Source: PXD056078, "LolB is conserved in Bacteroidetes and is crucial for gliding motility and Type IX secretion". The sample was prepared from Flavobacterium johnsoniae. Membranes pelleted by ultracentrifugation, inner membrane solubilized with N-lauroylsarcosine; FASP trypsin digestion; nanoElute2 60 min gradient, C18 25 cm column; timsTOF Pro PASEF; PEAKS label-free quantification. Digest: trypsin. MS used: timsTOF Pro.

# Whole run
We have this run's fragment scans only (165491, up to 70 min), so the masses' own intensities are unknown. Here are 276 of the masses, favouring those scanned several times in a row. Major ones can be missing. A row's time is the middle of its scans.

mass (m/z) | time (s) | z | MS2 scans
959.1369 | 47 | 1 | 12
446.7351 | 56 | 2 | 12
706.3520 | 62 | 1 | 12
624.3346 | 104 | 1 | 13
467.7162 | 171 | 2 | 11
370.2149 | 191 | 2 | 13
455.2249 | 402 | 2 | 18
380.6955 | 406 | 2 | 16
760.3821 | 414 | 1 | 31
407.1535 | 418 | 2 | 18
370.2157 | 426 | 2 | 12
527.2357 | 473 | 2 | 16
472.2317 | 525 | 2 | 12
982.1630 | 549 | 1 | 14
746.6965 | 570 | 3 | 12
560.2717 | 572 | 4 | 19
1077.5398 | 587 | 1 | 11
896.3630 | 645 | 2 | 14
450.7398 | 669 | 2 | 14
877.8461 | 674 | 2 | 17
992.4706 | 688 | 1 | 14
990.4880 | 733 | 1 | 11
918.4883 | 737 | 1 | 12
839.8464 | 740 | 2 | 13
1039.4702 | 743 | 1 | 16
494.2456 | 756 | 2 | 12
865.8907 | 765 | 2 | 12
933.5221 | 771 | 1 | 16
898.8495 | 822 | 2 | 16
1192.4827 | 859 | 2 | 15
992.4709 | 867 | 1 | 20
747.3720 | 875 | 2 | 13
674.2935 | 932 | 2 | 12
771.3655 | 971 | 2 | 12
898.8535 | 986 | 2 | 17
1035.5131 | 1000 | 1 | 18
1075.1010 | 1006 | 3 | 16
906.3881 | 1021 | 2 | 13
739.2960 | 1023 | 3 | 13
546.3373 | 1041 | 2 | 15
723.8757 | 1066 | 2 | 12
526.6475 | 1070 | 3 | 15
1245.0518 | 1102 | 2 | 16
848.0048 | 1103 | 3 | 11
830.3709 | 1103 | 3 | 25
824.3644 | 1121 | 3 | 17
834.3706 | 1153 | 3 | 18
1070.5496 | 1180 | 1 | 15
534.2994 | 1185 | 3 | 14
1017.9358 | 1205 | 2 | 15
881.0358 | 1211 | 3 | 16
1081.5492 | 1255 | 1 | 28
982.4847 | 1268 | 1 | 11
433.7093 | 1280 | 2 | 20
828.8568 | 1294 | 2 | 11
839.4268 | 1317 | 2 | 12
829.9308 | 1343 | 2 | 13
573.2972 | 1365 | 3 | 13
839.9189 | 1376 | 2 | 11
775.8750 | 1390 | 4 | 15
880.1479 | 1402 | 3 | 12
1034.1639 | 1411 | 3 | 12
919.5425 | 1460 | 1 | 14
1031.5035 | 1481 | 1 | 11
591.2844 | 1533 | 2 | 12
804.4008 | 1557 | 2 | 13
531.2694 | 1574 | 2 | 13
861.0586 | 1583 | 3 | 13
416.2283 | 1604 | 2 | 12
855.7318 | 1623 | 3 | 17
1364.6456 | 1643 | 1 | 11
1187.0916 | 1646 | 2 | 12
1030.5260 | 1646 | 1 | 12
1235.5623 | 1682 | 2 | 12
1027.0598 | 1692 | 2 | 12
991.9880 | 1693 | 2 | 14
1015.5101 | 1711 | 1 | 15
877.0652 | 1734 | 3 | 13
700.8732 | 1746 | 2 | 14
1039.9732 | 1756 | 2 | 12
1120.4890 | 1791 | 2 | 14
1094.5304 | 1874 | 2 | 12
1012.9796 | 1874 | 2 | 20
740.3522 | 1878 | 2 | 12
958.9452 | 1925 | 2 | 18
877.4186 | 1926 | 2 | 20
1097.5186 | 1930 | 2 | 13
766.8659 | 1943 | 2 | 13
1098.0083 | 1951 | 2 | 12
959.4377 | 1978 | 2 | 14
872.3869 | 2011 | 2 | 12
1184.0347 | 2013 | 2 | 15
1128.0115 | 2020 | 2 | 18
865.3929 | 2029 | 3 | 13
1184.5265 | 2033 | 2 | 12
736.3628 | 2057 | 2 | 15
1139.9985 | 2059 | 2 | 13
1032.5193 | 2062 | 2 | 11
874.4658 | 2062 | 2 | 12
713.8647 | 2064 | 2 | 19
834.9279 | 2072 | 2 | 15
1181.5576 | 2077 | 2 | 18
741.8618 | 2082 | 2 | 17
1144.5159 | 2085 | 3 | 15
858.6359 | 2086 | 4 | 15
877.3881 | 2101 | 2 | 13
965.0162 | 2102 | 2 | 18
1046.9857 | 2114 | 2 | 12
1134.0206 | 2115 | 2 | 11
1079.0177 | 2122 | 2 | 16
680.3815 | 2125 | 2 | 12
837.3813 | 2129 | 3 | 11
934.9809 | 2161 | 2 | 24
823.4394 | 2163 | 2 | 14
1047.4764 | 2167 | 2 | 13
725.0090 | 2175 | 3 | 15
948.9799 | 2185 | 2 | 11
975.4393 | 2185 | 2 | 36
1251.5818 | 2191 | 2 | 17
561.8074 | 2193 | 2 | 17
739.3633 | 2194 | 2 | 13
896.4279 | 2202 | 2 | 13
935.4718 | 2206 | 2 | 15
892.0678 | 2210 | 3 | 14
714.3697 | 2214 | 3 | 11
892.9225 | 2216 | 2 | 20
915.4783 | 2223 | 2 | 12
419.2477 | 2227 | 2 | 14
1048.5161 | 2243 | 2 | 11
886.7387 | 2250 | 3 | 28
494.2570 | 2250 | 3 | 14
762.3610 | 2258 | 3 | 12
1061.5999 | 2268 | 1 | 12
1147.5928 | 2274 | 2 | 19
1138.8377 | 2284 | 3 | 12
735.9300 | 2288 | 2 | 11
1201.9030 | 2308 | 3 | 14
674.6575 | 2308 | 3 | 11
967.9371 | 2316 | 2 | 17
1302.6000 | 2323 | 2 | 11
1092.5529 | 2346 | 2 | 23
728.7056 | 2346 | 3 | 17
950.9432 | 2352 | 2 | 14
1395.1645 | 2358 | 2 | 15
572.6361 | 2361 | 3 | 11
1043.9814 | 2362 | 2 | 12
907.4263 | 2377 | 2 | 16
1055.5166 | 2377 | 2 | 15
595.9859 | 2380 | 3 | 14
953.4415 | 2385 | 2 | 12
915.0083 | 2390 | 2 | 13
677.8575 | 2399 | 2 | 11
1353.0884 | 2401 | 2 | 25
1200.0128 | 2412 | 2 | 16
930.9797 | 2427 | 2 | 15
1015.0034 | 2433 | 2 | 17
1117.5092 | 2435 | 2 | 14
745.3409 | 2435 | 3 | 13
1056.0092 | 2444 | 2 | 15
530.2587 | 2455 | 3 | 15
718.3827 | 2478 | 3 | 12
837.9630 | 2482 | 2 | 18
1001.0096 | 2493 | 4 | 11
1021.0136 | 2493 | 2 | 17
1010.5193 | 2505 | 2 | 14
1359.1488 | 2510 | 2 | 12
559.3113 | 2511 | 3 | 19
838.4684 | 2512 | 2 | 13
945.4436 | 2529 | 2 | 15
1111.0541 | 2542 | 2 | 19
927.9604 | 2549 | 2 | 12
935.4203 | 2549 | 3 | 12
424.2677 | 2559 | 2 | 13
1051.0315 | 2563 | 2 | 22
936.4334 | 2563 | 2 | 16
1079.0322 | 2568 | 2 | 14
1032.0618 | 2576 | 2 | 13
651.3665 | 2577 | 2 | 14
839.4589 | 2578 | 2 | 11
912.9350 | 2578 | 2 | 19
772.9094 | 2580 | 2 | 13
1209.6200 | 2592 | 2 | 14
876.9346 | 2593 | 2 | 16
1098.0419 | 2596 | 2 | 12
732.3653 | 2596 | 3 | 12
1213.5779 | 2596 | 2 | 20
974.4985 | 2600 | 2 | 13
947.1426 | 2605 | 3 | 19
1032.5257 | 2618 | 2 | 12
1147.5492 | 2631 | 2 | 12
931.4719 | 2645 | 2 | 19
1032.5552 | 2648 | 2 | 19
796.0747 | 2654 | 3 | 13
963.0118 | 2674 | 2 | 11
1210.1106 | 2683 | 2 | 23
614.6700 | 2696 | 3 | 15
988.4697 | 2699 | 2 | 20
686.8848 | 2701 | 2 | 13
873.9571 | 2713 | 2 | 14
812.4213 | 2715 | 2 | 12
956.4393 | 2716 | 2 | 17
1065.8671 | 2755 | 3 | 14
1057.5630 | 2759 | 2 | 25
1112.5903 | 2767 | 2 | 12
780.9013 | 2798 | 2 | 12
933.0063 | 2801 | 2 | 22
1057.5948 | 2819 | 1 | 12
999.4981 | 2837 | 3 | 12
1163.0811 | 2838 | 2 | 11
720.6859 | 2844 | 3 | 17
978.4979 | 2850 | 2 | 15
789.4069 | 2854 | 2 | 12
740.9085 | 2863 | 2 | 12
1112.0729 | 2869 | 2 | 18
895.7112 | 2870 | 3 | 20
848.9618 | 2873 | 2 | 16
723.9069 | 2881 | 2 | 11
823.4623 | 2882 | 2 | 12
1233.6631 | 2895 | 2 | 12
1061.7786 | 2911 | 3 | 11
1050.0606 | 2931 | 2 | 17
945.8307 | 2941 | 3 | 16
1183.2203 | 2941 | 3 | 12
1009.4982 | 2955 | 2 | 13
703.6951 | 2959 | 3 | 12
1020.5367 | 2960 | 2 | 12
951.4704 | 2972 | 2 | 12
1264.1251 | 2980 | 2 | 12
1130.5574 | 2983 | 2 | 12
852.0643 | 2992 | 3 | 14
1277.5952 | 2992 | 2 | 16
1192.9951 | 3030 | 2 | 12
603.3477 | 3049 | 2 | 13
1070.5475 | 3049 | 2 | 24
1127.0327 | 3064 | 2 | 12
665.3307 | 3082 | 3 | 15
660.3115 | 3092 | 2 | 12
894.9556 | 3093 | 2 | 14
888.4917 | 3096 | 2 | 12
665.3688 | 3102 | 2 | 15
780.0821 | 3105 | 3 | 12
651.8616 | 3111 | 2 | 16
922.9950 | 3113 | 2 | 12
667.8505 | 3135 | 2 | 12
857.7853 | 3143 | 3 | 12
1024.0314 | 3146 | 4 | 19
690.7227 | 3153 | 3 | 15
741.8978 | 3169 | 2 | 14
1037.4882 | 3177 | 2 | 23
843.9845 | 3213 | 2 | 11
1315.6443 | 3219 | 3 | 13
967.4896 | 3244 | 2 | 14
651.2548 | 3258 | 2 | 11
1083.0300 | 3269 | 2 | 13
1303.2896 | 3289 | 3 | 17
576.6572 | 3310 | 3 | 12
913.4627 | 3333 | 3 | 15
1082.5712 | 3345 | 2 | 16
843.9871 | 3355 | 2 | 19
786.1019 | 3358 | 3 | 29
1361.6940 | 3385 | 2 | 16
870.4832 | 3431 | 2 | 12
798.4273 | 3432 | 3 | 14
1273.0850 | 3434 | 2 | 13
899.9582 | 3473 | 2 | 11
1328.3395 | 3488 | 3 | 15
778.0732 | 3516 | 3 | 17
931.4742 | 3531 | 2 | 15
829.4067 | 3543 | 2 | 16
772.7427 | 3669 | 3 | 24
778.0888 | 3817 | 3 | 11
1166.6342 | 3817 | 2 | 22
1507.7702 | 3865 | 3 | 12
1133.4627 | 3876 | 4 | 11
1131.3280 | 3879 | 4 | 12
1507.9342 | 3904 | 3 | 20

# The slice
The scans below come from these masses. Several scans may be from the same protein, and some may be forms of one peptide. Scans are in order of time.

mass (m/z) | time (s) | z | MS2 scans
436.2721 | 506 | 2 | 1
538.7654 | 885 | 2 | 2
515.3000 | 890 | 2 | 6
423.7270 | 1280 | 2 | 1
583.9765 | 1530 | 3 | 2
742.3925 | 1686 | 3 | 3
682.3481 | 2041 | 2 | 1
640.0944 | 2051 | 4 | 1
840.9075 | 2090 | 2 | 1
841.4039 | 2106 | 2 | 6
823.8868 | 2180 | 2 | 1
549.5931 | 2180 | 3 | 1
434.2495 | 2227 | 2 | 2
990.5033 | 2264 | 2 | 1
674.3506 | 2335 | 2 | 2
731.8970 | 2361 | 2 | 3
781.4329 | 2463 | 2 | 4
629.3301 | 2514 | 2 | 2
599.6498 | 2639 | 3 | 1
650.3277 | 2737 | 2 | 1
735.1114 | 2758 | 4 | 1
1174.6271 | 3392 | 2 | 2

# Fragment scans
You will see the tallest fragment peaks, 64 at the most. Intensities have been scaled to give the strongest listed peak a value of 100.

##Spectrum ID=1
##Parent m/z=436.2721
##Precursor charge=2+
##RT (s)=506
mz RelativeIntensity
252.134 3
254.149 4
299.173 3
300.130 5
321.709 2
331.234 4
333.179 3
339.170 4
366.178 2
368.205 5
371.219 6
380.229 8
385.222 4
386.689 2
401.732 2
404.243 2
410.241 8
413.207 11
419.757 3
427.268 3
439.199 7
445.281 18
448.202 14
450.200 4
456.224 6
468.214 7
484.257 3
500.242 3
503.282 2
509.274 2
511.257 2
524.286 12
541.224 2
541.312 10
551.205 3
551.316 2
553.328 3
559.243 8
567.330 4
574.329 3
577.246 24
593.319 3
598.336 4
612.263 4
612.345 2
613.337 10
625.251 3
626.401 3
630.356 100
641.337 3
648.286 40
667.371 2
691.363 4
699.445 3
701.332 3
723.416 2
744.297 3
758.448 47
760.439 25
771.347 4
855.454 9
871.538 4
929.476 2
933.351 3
Assignment: LKGQNLAK (98%)
From: Outer membrane lipoprotein carrier protein (SAMN05444388_101862, A0A1M5HHD4)
Annotated peaks:
  331.234 y3 +LAK
  445.281 y4 +N
  630.356 y6 +GQ
  758.448 y7 +K
  427.268 b4
  541.312 b5 +N
  613.337 y6-NH3
  371.219 y7-NH3 2+
  410.241 b4-NH3
  524.286 b5-NH3
  871.538 prec
  299.173 internal NLA
  300.130 internal GQN

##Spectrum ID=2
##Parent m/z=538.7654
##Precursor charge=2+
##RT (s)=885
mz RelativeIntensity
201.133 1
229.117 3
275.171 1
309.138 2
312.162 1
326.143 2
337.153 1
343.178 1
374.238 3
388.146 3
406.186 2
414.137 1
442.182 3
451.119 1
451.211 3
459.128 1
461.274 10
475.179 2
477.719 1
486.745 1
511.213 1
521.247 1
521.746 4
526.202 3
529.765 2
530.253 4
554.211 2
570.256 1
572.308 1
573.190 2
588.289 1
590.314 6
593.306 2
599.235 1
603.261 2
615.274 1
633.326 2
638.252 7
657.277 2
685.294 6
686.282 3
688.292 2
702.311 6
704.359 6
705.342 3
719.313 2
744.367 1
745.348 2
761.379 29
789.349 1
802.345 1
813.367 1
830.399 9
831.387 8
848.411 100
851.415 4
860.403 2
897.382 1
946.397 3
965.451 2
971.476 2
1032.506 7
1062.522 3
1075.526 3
Assignment: DISGNESNLK (99%)
From: Polysaccharide export protein (Fjoh_0353, A5FN31)
Annotated peaks:
  374.238 y3 +NLK
  461.274 y4 +S
  590.314 y5 +E
  704.359 y6 +N
  761.379 y7 +G
  848.411 y8 +S
  229.117 b2 +DI
  572.308 y5-H2O
  830.399 y8-H2O
  831.387 y8-NH3
  599.235 b6-NH3
  529.765 prec-H2O 2+
  530.253 prec-NH3 2+
  388.146 internal SGNE

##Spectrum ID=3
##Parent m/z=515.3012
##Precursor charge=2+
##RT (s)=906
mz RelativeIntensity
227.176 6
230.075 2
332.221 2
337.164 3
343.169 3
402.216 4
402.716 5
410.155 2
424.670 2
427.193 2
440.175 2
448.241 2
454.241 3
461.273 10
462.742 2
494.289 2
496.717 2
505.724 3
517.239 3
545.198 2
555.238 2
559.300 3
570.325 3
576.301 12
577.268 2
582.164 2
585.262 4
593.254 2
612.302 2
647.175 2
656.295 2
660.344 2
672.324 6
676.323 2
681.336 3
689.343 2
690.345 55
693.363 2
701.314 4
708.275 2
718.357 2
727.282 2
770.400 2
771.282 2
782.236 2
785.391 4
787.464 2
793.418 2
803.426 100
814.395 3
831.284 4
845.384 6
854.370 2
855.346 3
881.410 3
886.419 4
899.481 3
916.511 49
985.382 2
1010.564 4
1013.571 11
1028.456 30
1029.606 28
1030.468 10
Assignment: ILINDEGKK (99%)
From: Outer membrane lipoprotein carrier protein (SAMN05444388_101862, A0A1M5HHD4)
Annotated peaks:
  461.273 y4
  576.301 y5 +D
  690.345 y6 +N
  803.426 y7 +I
  402.216 y7 2+
  916.511 y8 +L
  227.176 b2 +IL
  337.164 y6-NH3 2+
  899.481 y8-NH3

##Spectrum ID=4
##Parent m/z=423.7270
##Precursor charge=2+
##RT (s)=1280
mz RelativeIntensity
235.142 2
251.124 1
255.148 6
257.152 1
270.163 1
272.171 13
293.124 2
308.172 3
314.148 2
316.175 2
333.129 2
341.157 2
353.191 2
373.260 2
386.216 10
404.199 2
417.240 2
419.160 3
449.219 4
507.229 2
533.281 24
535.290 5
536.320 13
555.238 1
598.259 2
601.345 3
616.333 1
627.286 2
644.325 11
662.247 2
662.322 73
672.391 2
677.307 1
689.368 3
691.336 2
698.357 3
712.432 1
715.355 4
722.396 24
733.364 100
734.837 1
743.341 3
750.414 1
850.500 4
Assignment: LAEFNPR (99%)
From: Predicted dehydrogenase (SAMN05444388_104131, A0A1M5MCV3)
Annotated peaks:
  272.171 y2 +PR
  386.216 y3 +N
  533.281 y4 +F
  662.322 y5 +E
  733.364 y6 +A
  255.148 y2-NH3
  644.325 y5-H2O
  715.355 y6-H2O

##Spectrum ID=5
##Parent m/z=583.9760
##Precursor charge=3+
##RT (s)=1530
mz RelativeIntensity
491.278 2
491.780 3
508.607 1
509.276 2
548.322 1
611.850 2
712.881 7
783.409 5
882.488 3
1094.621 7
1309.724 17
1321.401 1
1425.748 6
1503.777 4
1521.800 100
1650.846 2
Assignment: VEPDSQIVVPERPER (99%)
From: Polysaccharide export protein (Fjoh_0353, A5FN31)
Annotated peaks:
  783.409 y6
  882.488 y7 +V
  491.278 y8 2+ +V
  1094.621 y9 +I
  611.850 y10 2+ +Q
  1309.724 y11 +S
  712.881 y12 2+ +D
  1521.800 y13 +P
  1650.846 y14 +E
  1503.777 y13-H2O

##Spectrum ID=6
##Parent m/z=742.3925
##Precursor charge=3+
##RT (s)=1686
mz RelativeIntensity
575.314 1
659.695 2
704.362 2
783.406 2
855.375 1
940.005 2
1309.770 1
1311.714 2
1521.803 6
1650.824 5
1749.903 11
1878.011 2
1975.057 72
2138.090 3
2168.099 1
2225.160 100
Against scan 5, the neutral mass is about 475.25 Da heavier. Shared peaks include scan 5's y6, y13 and y14.
Assignment: SYPKVEPDSQIVVPERPER (90%)
From: Polysaccharide export protein (Fjoh_0353, A5FN31)
Annotated peaks:
  783.406 y6
  1521.803 y13
  1650.824 y14 +E
  1749.903 y15 +V
  1878.011 y16 +K
  1975.057 y17 +P
  2138.090 y18 +Y
  575.314 b5
  704.362 b6 +E

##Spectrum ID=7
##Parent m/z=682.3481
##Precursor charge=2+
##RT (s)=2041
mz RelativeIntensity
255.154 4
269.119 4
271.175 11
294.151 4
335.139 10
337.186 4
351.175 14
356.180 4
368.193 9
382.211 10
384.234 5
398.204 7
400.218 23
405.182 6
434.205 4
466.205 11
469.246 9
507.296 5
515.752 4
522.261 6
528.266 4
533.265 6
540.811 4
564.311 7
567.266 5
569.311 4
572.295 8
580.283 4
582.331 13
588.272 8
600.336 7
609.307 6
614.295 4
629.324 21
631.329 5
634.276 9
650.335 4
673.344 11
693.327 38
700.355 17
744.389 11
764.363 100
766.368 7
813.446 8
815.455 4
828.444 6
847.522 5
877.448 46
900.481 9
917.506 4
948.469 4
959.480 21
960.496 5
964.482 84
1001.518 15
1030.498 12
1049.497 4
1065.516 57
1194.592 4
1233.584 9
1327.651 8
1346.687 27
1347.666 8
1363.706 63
Assignment: AGGLTSIANLDGM[+15.9949]K (99%)
From: Polysaccharide export protein (Fjoh_0353, A5FN31)
Annotated peaks:
  294.151 y2 +M[+15.9949]K
  351.175 y3 +G
  466.205 y4 +D
  693.327 y6 +NL
  764.363 y7 +A
  877.448 y8 +I
  964.482 y9 +S
  1065.516 y10 +T
  533.265 y10 2+
  400.218 b5
  600.336 b7 +SI
  629.324 y6-CH4SO
  813.446 y8-CH4SO
  900.481 y9-CH4SO
  609.307 y12-H2O 2+
  382.211 b5-H2O
  469.246 b6-H2O
  582.331 b7-H2O
  673.344 prec-H2O 2+

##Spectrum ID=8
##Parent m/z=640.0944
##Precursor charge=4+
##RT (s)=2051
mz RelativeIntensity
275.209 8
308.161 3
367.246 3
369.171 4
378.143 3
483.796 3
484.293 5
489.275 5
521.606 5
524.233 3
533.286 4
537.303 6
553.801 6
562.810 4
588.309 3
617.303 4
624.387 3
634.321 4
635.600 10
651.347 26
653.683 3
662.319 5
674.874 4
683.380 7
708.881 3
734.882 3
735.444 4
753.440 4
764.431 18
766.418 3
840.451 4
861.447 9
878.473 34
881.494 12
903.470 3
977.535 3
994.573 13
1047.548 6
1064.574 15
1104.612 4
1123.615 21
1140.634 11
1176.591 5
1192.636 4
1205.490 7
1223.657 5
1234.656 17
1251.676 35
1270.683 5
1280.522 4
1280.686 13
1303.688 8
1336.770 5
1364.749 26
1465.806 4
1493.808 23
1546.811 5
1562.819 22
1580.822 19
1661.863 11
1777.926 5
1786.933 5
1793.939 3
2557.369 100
Assignment: RPIKEEQIEQLESVNLNFDKK (99%)
From: Polysaccharide export protein (Fjoh_0353, A5FN31)
Annotated peaks:
  275.209 y2 +KK
  537.303 y4 +FD
  651.347 y5 +N
  764.431 y6 +L
  878.473 y7 +N
  977.535 y8 +V
  489.275 y8 2+
  1064.574 y9 +S
  367.246 b3 +RPI
  624.387 b5 +KE
  753.440 b6 +E
  881.494 b7 +Q
  994.573 b8 +I
  1123.615 b9 +E
  1251.676 b10 +Q
  1364.749 b11 +L
  1493.808 b12 +E
  1580.822 b13 +S
  840.451 b14 2+ +V
  1793.939 b15 +N
  634.321 y5-NH3
  861.447 y7-NH3
  1047.548 y9-NH3
  1176.591 y10-NH3
  588.309 y10-H2O 2+
  708.881 y12-H2O 2+
  1786.933 y15-H2O
  1192.636 y20-NH3 2+
  553.801 b9-NH3 2+
  1234.656 b10-NH3
  1562.819 b13-H2O
  1661.863 b14-H2O
  1465.806 a12
  635.600 prec-H2O 4+
  2557.369 prec

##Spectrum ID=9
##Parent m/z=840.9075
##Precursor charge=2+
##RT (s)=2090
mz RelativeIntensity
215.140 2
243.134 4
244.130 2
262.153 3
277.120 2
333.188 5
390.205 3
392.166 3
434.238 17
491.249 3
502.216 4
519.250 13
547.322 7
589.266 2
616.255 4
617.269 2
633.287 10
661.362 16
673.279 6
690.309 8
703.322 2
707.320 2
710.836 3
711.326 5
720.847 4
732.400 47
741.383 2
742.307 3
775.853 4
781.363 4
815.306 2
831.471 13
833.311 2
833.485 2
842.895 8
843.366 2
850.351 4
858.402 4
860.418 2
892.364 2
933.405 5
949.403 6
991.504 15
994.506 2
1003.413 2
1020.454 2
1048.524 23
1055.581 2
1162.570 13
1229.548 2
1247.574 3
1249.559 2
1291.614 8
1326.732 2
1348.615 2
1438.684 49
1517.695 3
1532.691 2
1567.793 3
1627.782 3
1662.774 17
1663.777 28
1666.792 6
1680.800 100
Assignment: IEFENGC[+57.0215]VANLTASR (99%)
From: Predicted dehydrogenase (SAMN05444388_104131, A0A1M5MCV3)
Annotated peaks:
  262.153 y2 +SR
  333.188 y3 +A
  434.238 y4 +T
  547.322 y5 +L
  661.362 y6 +N
  732.400 y7 +A
  831.471 y8 +V
  991.504 y9 +C[+57.0215]
  1048.524 y10 +G
  1162.570 y11 +N
  1291.614 y12 +E
  1438.684 y13 +F
  243.134 b2 +IE
  390.205 b3 +F
  519.250 b4 +E
  633.287 b5 +N
  690.309 b6 +G
  850.351 b7 +C[+57.0215]
  949.403 b8 +V
  1020.454 b9 +A
  1247.574 b11 +NL
  1348.615 b12 +T
  710.836 y13-H2O 2+
  711.326 y13-NH3 2+
  775.853 y14-NH3 2+
  616.255 b5-NH3
  673.279 b6-NH3
  833.311 b7-NH3
  1003.413 b9-NH3
  1229.548 b11-H2O
  215.140 a2
  491.249 a4
  1680.800 prec
  277.120 internal EF

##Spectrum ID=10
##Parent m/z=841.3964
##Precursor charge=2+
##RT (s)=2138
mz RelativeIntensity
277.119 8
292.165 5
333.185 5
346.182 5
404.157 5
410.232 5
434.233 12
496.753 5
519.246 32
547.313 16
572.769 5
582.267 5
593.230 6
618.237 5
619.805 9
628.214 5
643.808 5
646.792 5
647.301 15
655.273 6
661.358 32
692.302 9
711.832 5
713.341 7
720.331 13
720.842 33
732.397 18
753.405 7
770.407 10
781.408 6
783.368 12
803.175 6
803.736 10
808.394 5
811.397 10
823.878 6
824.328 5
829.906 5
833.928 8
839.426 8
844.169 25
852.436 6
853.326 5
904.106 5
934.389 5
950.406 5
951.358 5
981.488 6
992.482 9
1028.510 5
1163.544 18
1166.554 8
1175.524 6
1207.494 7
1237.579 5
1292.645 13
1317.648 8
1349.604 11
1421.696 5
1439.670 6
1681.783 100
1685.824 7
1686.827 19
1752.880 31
Relative to scan 9, the neutral mass is about 0.98 Da heavier. Recurring here: scan 9's b4, y3, y4, y5, y6 and y7. Shifted by that mass: scan 9's b12 to 1349.604, y11 to 1163.544, y13 to 1439.670.
Assignment: IEFEN[+0.9840]GC[+57.0215]VANLTASR (60%)
From: Predicted dehydrogenase (SAMN05444388_104131, A0A1M5MCV3), if the peptide is right
Annotated peaks:
  333.185 y3 +ASR
  434.233 y4 +T
  547.313 y5 +L
  661.358 y6 +N
  732.397 y7 +A
  1163.544 y11
  582.267 y11 2+
  646.792 y12 2+ +E
  1439.670 y13 +F
  720.331 y13 2+
  519.246 b4
  950.406 b8
  1349.604 b12
  711.832 y13-NH3 2+
  1681.783 prec

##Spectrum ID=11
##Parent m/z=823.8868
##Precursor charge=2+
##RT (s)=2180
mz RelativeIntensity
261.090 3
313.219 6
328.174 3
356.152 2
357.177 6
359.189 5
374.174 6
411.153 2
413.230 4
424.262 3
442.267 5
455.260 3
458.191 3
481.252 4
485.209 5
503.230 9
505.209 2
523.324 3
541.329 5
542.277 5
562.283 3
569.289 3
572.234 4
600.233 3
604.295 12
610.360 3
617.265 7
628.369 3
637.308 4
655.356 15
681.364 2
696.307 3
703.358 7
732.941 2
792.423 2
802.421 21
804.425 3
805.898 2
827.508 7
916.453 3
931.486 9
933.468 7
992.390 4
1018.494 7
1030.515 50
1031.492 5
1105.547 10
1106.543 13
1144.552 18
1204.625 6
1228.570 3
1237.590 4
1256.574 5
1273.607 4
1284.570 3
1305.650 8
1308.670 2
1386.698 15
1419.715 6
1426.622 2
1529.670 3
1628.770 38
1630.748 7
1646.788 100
Assignment: EMIENPMFIETHR (99%)
From: Predicted dehydrogenase (SAMN05444388_104131, A0A1M5MCV3)
Annotated peaks:
  413.230 y3 +THR
  542.277 y4 +E
  655.356 y5 +I
  802.421 y6 +F
  933.468 y7 +M
  1030.515 y8 +P
  1144.552 y9 +N
  1273.607 y10 +E
  637.308 y10 2+
  1386.698 y11 +I
  261.090 b2 +EM
  374.174 b3 +I
  503.230 b4 +E
  617.265 b5 +N
  916.453 y7-NH3
  1256.574 y10-NH3
  485.209 b4-H2O
  600.233 b5-NH3
  696.307 b6-H2O
  357.177 internal IEN
Probable co-eluting peptide: GLGITVSSEVVTGSPDK/2 at m/z 823.44, with b5 442.267, y6 604.295, b7 628.369, y11 1105.547

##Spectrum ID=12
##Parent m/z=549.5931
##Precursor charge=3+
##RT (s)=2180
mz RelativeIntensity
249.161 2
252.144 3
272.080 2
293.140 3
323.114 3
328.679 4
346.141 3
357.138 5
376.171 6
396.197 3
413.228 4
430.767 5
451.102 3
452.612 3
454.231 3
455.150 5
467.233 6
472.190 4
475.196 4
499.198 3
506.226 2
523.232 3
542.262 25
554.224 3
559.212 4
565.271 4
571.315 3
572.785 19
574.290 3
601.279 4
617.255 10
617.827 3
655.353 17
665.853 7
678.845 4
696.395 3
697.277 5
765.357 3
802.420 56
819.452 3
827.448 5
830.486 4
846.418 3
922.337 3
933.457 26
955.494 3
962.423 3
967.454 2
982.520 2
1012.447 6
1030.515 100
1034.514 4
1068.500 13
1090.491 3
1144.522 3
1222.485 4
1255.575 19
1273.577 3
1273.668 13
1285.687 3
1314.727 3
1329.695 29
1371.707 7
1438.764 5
Same neutral mass as scan 11, at another charge and at about the same time. Shared peaks include that scan's b5, y3, y5, y6, y7 and y8.
Assignment: EMIENPMFIETHR (99%)
From: Predicted dehydrogenase (SAMN05444388_104131, A0A1M5MCV3)
Annotated peaks:
  413.228 y3 +THR
  542.262 y4 +E
  655.353 y5 +I
  802.420 y6 +F
  933.457 y7 +M
  467.233 y7 2+
  1030.515 y8 +P
  572.785 y9 2+ +N
  1273.577 y10 +E
  617.255 b5
  396.197 y3-NH3
  1255.575 y10-H2O
  697.277 b6-NH3
  376.171 internal PMF
  454.231 internal IENP

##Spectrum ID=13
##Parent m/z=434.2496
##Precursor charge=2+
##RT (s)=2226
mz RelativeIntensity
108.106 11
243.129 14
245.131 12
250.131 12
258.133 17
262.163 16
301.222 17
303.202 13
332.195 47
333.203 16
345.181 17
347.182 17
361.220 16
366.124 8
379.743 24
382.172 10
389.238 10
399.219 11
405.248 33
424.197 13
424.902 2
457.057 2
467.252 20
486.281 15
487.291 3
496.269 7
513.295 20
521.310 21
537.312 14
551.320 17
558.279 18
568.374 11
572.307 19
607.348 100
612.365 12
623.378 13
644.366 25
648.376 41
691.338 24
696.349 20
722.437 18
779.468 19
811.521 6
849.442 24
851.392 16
Assignment: FIAFIEK (70%)
From: Esterase (SAMN05444388_106116, A0A1M5Q0I7), if the peptide is right
Annotated peaks:
  389.238 y3 +IEK
  607.348 y5 +AF
  332.195 b3 +FIA

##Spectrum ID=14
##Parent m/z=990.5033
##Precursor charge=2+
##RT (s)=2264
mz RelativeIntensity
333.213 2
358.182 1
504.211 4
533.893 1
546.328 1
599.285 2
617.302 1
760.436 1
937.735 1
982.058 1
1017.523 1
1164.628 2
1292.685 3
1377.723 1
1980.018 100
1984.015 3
Assignment: MTAAEIAQFKEDVNVVSK (90%)
From: Outer membrane lipoprotein carrier protein (SAMN05444388_101862, A0A1M5HHD4)
Annotated peaks:
  333.213 y3 +VSK
  546.328 y5 +NV
  1164.628 y10
  1292.685 y11 +Q
  504.211 b5
  617.302 b6 +I
  599.285 b6-H2O
  1980.018 prec

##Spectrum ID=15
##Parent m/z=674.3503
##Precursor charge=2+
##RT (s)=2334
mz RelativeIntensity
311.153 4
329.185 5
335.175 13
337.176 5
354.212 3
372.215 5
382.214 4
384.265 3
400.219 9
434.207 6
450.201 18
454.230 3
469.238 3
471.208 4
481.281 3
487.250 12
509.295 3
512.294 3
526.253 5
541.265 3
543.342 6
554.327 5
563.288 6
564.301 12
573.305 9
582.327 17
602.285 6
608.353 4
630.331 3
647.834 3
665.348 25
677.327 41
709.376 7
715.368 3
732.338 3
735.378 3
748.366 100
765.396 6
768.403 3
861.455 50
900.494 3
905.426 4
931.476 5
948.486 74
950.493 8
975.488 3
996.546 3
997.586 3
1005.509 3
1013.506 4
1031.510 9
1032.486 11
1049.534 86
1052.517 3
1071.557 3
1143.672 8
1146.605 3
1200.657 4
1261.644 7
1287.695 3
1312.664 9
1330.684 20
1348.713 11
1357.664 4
Compared with scan 7, this peptide measures about 16.00 Da lighter. Recurring here: that scan's b5. Shifted by that mass: that scan's y3 to 335.175, y4 to 450.201, y6 to 677.327, y7 to 748.366, y8 to 861.455.
Assignment: AGGLTSIANLDGMK (99%)
From: Polysaccharide export protein (Fjoh_0353, A5FN31)
Annotated peaks:
  335.175 y3 +GMK
  450.201 y4 +D
  563.288 y5 +L
  677.327 y6 +N
  748.366 y7 +A
  861.455 y8 +I
  948.486 y9 +S
  1049.534 y10 +T
  400.219 b5
  487.250 b6 +S
  1031.510 y10-H2O
  1032.486 y10-NH3
  573.305 y11-NH3 2+
  382.214 b5-H2O
  469.238 b6-H2O
  582.327 b7-H2O
  768.403 b9-NH3
  665.348 prec-H2O 2+
  329.185 internal GGLT

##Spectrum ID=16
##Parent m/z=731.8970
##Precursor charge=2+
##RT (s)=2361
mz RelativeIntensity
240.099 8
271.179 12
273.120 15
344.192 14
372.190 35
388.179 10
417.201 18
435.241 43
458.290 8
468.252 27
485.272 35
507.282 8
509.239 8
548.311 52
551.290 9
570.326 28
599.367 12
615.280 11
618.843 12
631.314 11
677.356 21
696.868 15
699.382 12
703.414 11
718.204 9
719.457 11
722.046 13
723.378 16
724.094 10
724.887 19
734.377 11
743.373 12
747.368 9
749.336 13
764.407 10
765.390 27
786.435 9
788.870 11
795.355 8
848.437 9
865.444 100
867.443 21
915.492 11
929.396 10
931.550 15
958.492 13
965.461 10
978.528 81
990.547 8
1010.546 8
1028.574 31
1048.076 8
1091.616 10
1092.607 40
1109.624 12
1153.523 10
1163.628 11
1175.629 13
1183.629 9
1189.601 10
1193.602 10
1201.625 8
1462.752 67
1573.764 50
Assignment: TGNVLLTSEIPYR (99%)
From: Polysaccharide export protein (Fjoh_0353, A5FN31)
Annotated peaks:
  435.241 y3 +PYR
  548.311 y4 +I
  677.356 y5 +E
  764.407 y6 +S
  865.444 y7 +T
  978.528 y8 +L
  1091.616 y9 +L
  273.120 b3 +TGN
  372.190 b4 +V
  485.272 b5 +L
  786.435 b8 +LTS
  915.492 b9 +E
  1028.574 b10 +I
  747.368 y6-NH3
  468.252 b5-NH3
  1010.546 b10-H2O
  344.192 a4
  723.378 prec-NH3 2+

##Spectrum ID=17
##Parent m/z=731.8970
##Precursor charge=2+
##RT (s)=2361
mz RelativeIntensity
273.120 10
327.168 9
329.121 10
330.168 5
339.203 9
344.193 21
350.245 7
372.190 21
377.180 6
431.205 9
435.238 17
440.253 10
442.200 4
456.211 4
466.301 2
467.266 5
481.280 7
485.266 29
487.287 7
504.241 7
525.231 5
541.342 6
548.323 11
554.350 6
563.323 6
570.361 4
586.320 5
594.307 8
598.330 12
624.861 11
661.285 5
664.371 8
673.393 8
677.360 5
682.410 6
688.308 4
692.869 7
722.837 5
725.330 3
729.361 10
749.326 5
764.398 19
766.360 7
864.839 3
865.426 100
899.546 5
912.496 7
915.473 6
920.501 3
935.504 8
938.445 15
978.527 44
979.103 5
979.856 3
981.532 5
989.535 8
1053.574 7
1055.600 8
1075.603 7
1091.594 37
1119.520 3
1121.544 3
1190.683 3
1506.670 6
The same precursor as scan 16 and at about the same time. Shared peaks include that scan's b9, y3, y4, y5, y6, y7, y8 and y9.
Assignment: TGNVLLTSEIPYR (99%)
From: Polysaccharide export protein (Fjoh_0353, A5FN31)
Annotated peaks:
  435.238 y3 +PYR
  548.323 y4 +I
  677.360 y5 +E
  764.398 y6 +S
  865.426 y7 +T
  978.527 y8 +L
  1091.594 y9 +L
  1190.683 y10 +V
  273.120 b3 +TGN
  372.190 b4 +V
  485.266 b5 +L
  915.473 b9
  467.266 b5-H2O
  344.193 a4
  330.168 internal SEI

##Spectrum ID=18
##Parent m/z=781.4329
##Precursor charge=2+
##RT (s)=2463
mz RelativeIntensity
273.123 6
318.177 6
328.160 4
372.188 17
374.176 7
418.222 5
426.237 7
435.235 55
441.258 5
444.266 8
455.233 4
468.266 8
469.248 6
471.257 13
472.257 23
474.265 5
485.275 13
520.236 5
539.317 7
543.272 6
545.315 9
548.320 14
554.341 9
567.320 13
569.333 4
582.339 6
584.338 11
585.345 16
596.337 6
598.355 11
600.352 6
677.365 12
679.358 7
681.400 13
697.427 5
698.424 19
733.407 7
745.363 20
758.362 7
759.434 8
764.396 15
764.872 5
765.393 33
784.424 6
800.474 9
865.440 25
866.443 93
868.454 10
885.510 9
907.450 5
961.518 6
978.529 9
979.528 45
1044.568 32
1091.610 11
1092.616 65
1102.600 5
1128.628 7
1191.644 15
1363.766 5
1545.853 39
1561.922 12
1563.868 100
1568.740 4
Relative to scan 16, this peptide measures about 99.07 Da heavier. Recurring here: that scan's y3, y4, y5, y6, y7, y8 and y9. Moved by the same mass: that scan's b3 to 372.188 (b4 here), b4 to 471.257 (b5 here), b5 to 584.338 (b6 here), b8 to 885.510 (b9 here).
Assignment: VTGNVLLTSEIPYR (99%)
From: Polysaccharide export protein (Fjoh_0353, A5FN31)
Annotated peaks:
  435.235 y3 +PYR
  548.320 y4 +I
  677.365 y5 +E
  764.396 y6 +S
  865.440 y7 +T
  978.529 y8 +L
  1091.610 y9 +L
  372.188 b4
  471.257 b5 +V
  584.338 b6 +L
  697.427 b7 +L
  885.510 b9 +TS
  567.320 b6-NH3

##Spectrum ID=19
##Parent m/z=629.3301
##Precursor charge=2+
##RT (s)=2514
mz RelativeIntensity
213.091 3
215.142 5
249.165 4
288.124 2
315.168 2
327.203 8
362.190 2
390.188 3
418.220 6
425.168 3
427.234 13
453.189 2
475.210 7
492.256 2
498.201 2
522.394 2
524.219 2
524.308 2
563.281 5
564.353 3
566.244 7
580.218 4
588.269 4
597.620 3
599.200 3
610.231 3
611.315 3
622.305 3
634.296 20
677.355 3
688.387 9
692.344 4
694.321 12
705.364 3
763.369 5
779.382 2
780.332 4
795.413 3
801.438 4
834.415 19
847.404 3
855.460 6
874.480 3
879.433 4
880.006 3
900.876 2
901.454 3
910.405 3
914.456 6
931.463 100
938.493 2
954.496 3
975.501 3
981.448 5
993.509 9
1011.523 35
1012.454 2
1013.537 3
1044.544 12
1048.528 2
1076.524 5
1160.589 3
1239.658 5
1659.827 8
Assignment: VNLPSITDGWR (99%)
From: N-acetyltransferase (Fjoh_3669, A5FDN4)
Annotated peaks:
  418.220 y3 +GWR
  634.296 y5 +TD
  834.415 y7 +SI
  931.463 y8 +P
  1044.544 y9 +L
  327.203 b3 +VNL

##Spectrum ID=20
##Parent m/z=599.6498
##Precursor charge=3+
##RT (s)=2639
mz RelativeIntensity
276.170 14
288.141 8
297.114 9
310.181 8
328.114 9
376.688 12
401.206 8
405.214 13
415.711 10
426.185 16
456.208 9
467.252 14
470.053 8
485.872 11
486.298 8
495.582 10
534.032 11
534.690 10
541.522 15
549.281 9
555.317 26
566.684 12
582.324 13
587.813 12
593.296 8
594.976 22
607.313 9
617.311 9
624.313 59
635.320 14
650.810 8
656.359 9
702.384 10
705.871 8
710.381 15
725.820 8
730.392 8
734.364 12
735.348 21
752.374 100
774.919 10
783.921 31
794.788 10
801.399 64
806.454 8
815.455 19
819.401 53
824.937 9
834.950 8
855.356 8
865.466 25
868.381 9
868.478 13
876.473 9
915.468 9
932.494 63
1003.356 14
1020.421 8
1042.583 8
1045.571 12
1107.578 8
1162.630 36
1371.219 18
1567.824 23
Assignment: MVFKEPSLLQWQYK (99%)
From: Outer membrane lipoprotein carrier protein (SAMN05444388_101862, A0A1M5HHD4)
Annotated peaks:
  310.181 y2 +YK
  624.313 y4 +WQ
  752.374 y5 +Q
  376.688 y5 2+
  865.466 y6 +L
  1162.630 y9 +PSL
  710.381 y11 2+ +KE
  783.921 y12 2+ +F
  635.320 b5
  819.401 b7 +PS
  932.494 b8 +L
  1045.571 b9 +L
  735.348 y5-NH3
  774.919 y12-H2O 2+
  824.937 y13-NH3 2+
  617.311 b5-H2O
  801.399 b7-H2O
  401.206 b7-H2O 2+
  915.468 b8-NH3
  276.170 internal FK
  405.214 internal FKE

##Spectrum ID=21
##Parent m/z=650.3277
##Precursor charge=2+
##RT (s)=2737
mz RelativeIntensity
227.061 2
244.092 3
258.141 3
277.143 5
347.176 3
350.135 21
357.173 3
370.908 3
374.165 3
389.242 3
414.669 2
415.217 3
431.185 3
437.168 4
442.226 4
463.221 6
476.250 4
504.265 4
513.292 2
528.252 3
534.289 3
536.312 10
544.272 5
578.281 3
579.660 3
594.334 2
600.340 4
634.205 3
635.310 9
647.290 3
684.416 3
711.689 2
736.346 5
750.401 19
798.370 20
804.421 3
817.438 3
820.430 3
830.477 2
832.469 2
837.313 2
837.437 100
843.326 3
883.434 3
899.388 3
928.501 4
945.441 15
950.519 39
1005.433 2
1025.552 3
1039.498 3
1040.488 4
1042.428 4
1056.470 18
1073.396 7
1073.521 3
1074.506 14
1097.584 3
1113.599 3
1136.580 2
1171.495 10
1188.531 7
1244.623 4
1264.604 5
Assignment: DAYISVDFLEK (99%)
From: Predicted dehydrogenase (SAMN05444388_104131, A0A1M5MCV3)
Annotated peaks:
  389.242 y3 +LEK
  536.312 y4 +F
  750.401 y6 +VD
  837.437 y7 +S
  950.519 y8 +I
  1113.599 y9 +Y
  350.135 b3 +DAY
  463.221 b4 +I
  258.141 y2-H2O
  415.217 internal ISVD
Probable co-eluting peptide: IDQFYDMIEK/2 at m/z 651.31, with y5 635.310, y6 798.370, y7 945.441, y9 1188.531

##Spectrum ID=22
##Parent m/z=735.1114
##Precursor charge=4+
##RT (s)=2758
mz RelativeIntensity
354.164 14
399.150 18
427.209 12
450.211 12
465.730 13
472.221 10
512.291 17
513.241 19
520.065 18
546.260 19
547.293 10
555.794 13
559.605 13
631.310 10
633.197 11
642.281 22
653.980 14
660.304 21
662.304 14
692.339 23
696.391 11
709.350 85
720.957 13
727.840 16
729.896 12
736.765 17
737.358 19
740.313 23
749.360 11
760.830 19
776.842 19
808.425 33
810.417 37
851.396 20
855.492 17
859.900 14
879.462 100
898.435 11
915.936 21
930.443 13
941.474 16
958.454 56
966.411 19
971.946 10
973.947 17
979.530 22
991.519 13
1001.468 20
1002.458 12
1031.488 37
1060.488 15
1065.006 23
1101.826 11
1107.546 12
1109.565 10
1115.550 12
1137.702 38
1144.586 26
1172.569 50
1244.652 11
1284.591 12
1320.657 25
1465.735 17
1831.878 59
Assignment: DKNHYSNVTLFPGDEIEVAVYNEGVK (90%)
From: Polysaccharide export protein (Fjoh_0353, A5FN31)
Annotated peaks:
  709.350 y6
  808.425 y7 +V
  879.462 y8 +A
  1107.546 y10 +EV
  941.474 y25 3+
  958.454 b8
  1172.569 b10 +TL
  737.358 b13 2+ +FPG
  915.936 b16 2+ +DEI
  653.980 b17 3+ +E
  971.946 b17-NH3 2+
  930.443 a8
  399.150 internal PGDE

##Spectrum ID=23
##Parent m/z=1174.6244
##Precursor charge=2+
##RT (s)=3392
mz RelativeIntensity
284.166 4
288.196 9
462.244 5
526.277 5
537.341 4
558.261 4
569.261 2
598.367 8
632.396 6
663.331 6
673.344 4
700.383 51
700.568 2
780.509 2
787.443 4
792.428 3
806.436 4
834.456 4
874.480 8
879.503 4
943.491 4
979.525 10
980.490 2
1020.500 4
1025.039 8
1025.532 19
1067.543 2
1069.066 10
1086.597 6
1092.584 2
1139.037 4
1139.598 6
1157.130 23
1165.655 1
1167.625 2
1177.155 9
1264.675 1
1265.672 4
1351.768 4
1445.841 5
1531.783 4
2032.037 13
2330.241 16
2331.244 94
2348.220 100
Assignment: no peptide assigned

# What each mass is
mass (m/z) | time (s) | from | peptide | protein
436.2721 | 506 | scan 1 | LKGQNLAK | Outer membrane lipoprotein carrier protein (A0A1M5HHD4)
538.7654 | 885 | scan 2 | DISGNESNLK | Polysaccharide export protein (A5FN31)
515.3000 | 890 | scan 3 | ILINDEGKK | Outer membrane lipoprotein carrier protein (A0A1M5HHD4)
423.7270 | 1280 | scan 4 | LAEFNPR | Predicted dehydrogenase (A0A1M5MCV3)
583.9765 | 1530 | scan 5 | VEPDSQIVVPERPER | Polysaccharide export protein (A5FN31)
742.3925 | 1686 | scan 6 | SYPKVEPDSQIVVPERPER | Polysaccharide export protein (A5FN31)
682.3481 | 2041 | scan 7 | AGGLTSIANLDGM[+15.9949]K | Polysaccharide export protein (A5FN31)
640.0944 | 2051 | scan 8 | RPIKEEQIEQLESVNLNFDKK | Polysaccharide export protein (A5FN31)
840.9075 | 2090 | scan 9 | IEFENGC[+57.0215]VANLTASR | Predicted dehydrogenase (A0A1M5MCV3)
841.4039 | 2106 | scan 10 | IEFEN[+0.9840]GC[+57.0215]VANLTASR (uncertain) | Predicted dehydrogenase (A0A1M5MCV3), if the peptide is right
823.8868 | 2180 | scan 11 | EMIENPMFIETHR | Predicted dehydrogenase (A0A1M5MCV3)
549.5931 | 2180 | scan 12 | EMIENPMFIETHR | Predicted dehydrogenase (A0A1M5MCV3)
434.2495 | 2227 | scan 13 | FIAFIEK (uncertain) | Esterase (A0A1M5Q0I7), if the peptide is right
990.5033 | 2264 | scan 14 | MTAAEIAQFKEDVNVVSK | Outer membrane lipoprotein carrier protein (A0A1M5HHD4)
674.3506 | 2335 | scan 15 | AGGLTSIANLDGMK | Polysaccharide export protein (A5FN31)
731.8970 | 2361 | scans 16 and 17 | TGNVLLTSEIPYR | Polysaccharide export protein (A5FN31)
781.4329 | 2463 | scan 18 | VTGNVLLTSEIPYR | Polysaccharide export protein (A5FN31)
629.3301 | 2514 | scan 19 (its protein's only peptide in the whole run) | VNLPSITDGWR | N-acetyltransferase (A5FDN4) (rests on one peptide)
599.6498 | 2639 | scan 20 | MVFKEPSLLQWQYK | Outer membrane lipoprotein carrier protein (A0A1M5HHD4)
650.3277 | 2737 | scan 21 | DAYISVDFLEK | Predicted dehydrogenase (A0A1M5MCV3)
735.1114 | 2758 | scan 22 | DKNHYSNVTLFPGDEIEVAVYNEGVK | Polysaccharide export protein (A5FN31)
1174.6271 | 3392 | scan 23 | not assigned | -

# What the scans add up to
- Scans 1, 3, 14 and 20: 4 peptides of Outer membrane lipoprotein carrier protein (SAMN05444388_101862, A0A1M5HHD4). These scans cover residues 23-40, 68-81, 95-103 and 142-149 of its 208 residues.
- Scans 2, 5, 6, 7, 8, 15, 16, 17, 18 and 22: 8 peptides of Polysaccharide export protein (Fjoh_0353, A5FN31). These scans cover residues 619-632, 635-655, 661-670, 702-741 and 785-803 of its 830 residues.
- Scans 4, 9, 11, 12 and 21: 4 peptides of Predicted dehydrogenase (SAMN05444388_104131, A0A1M5MCV3). These scans cover residues 131-150, 198-212 and 227-237 of its 321 residues. Scan 10 may belong here too.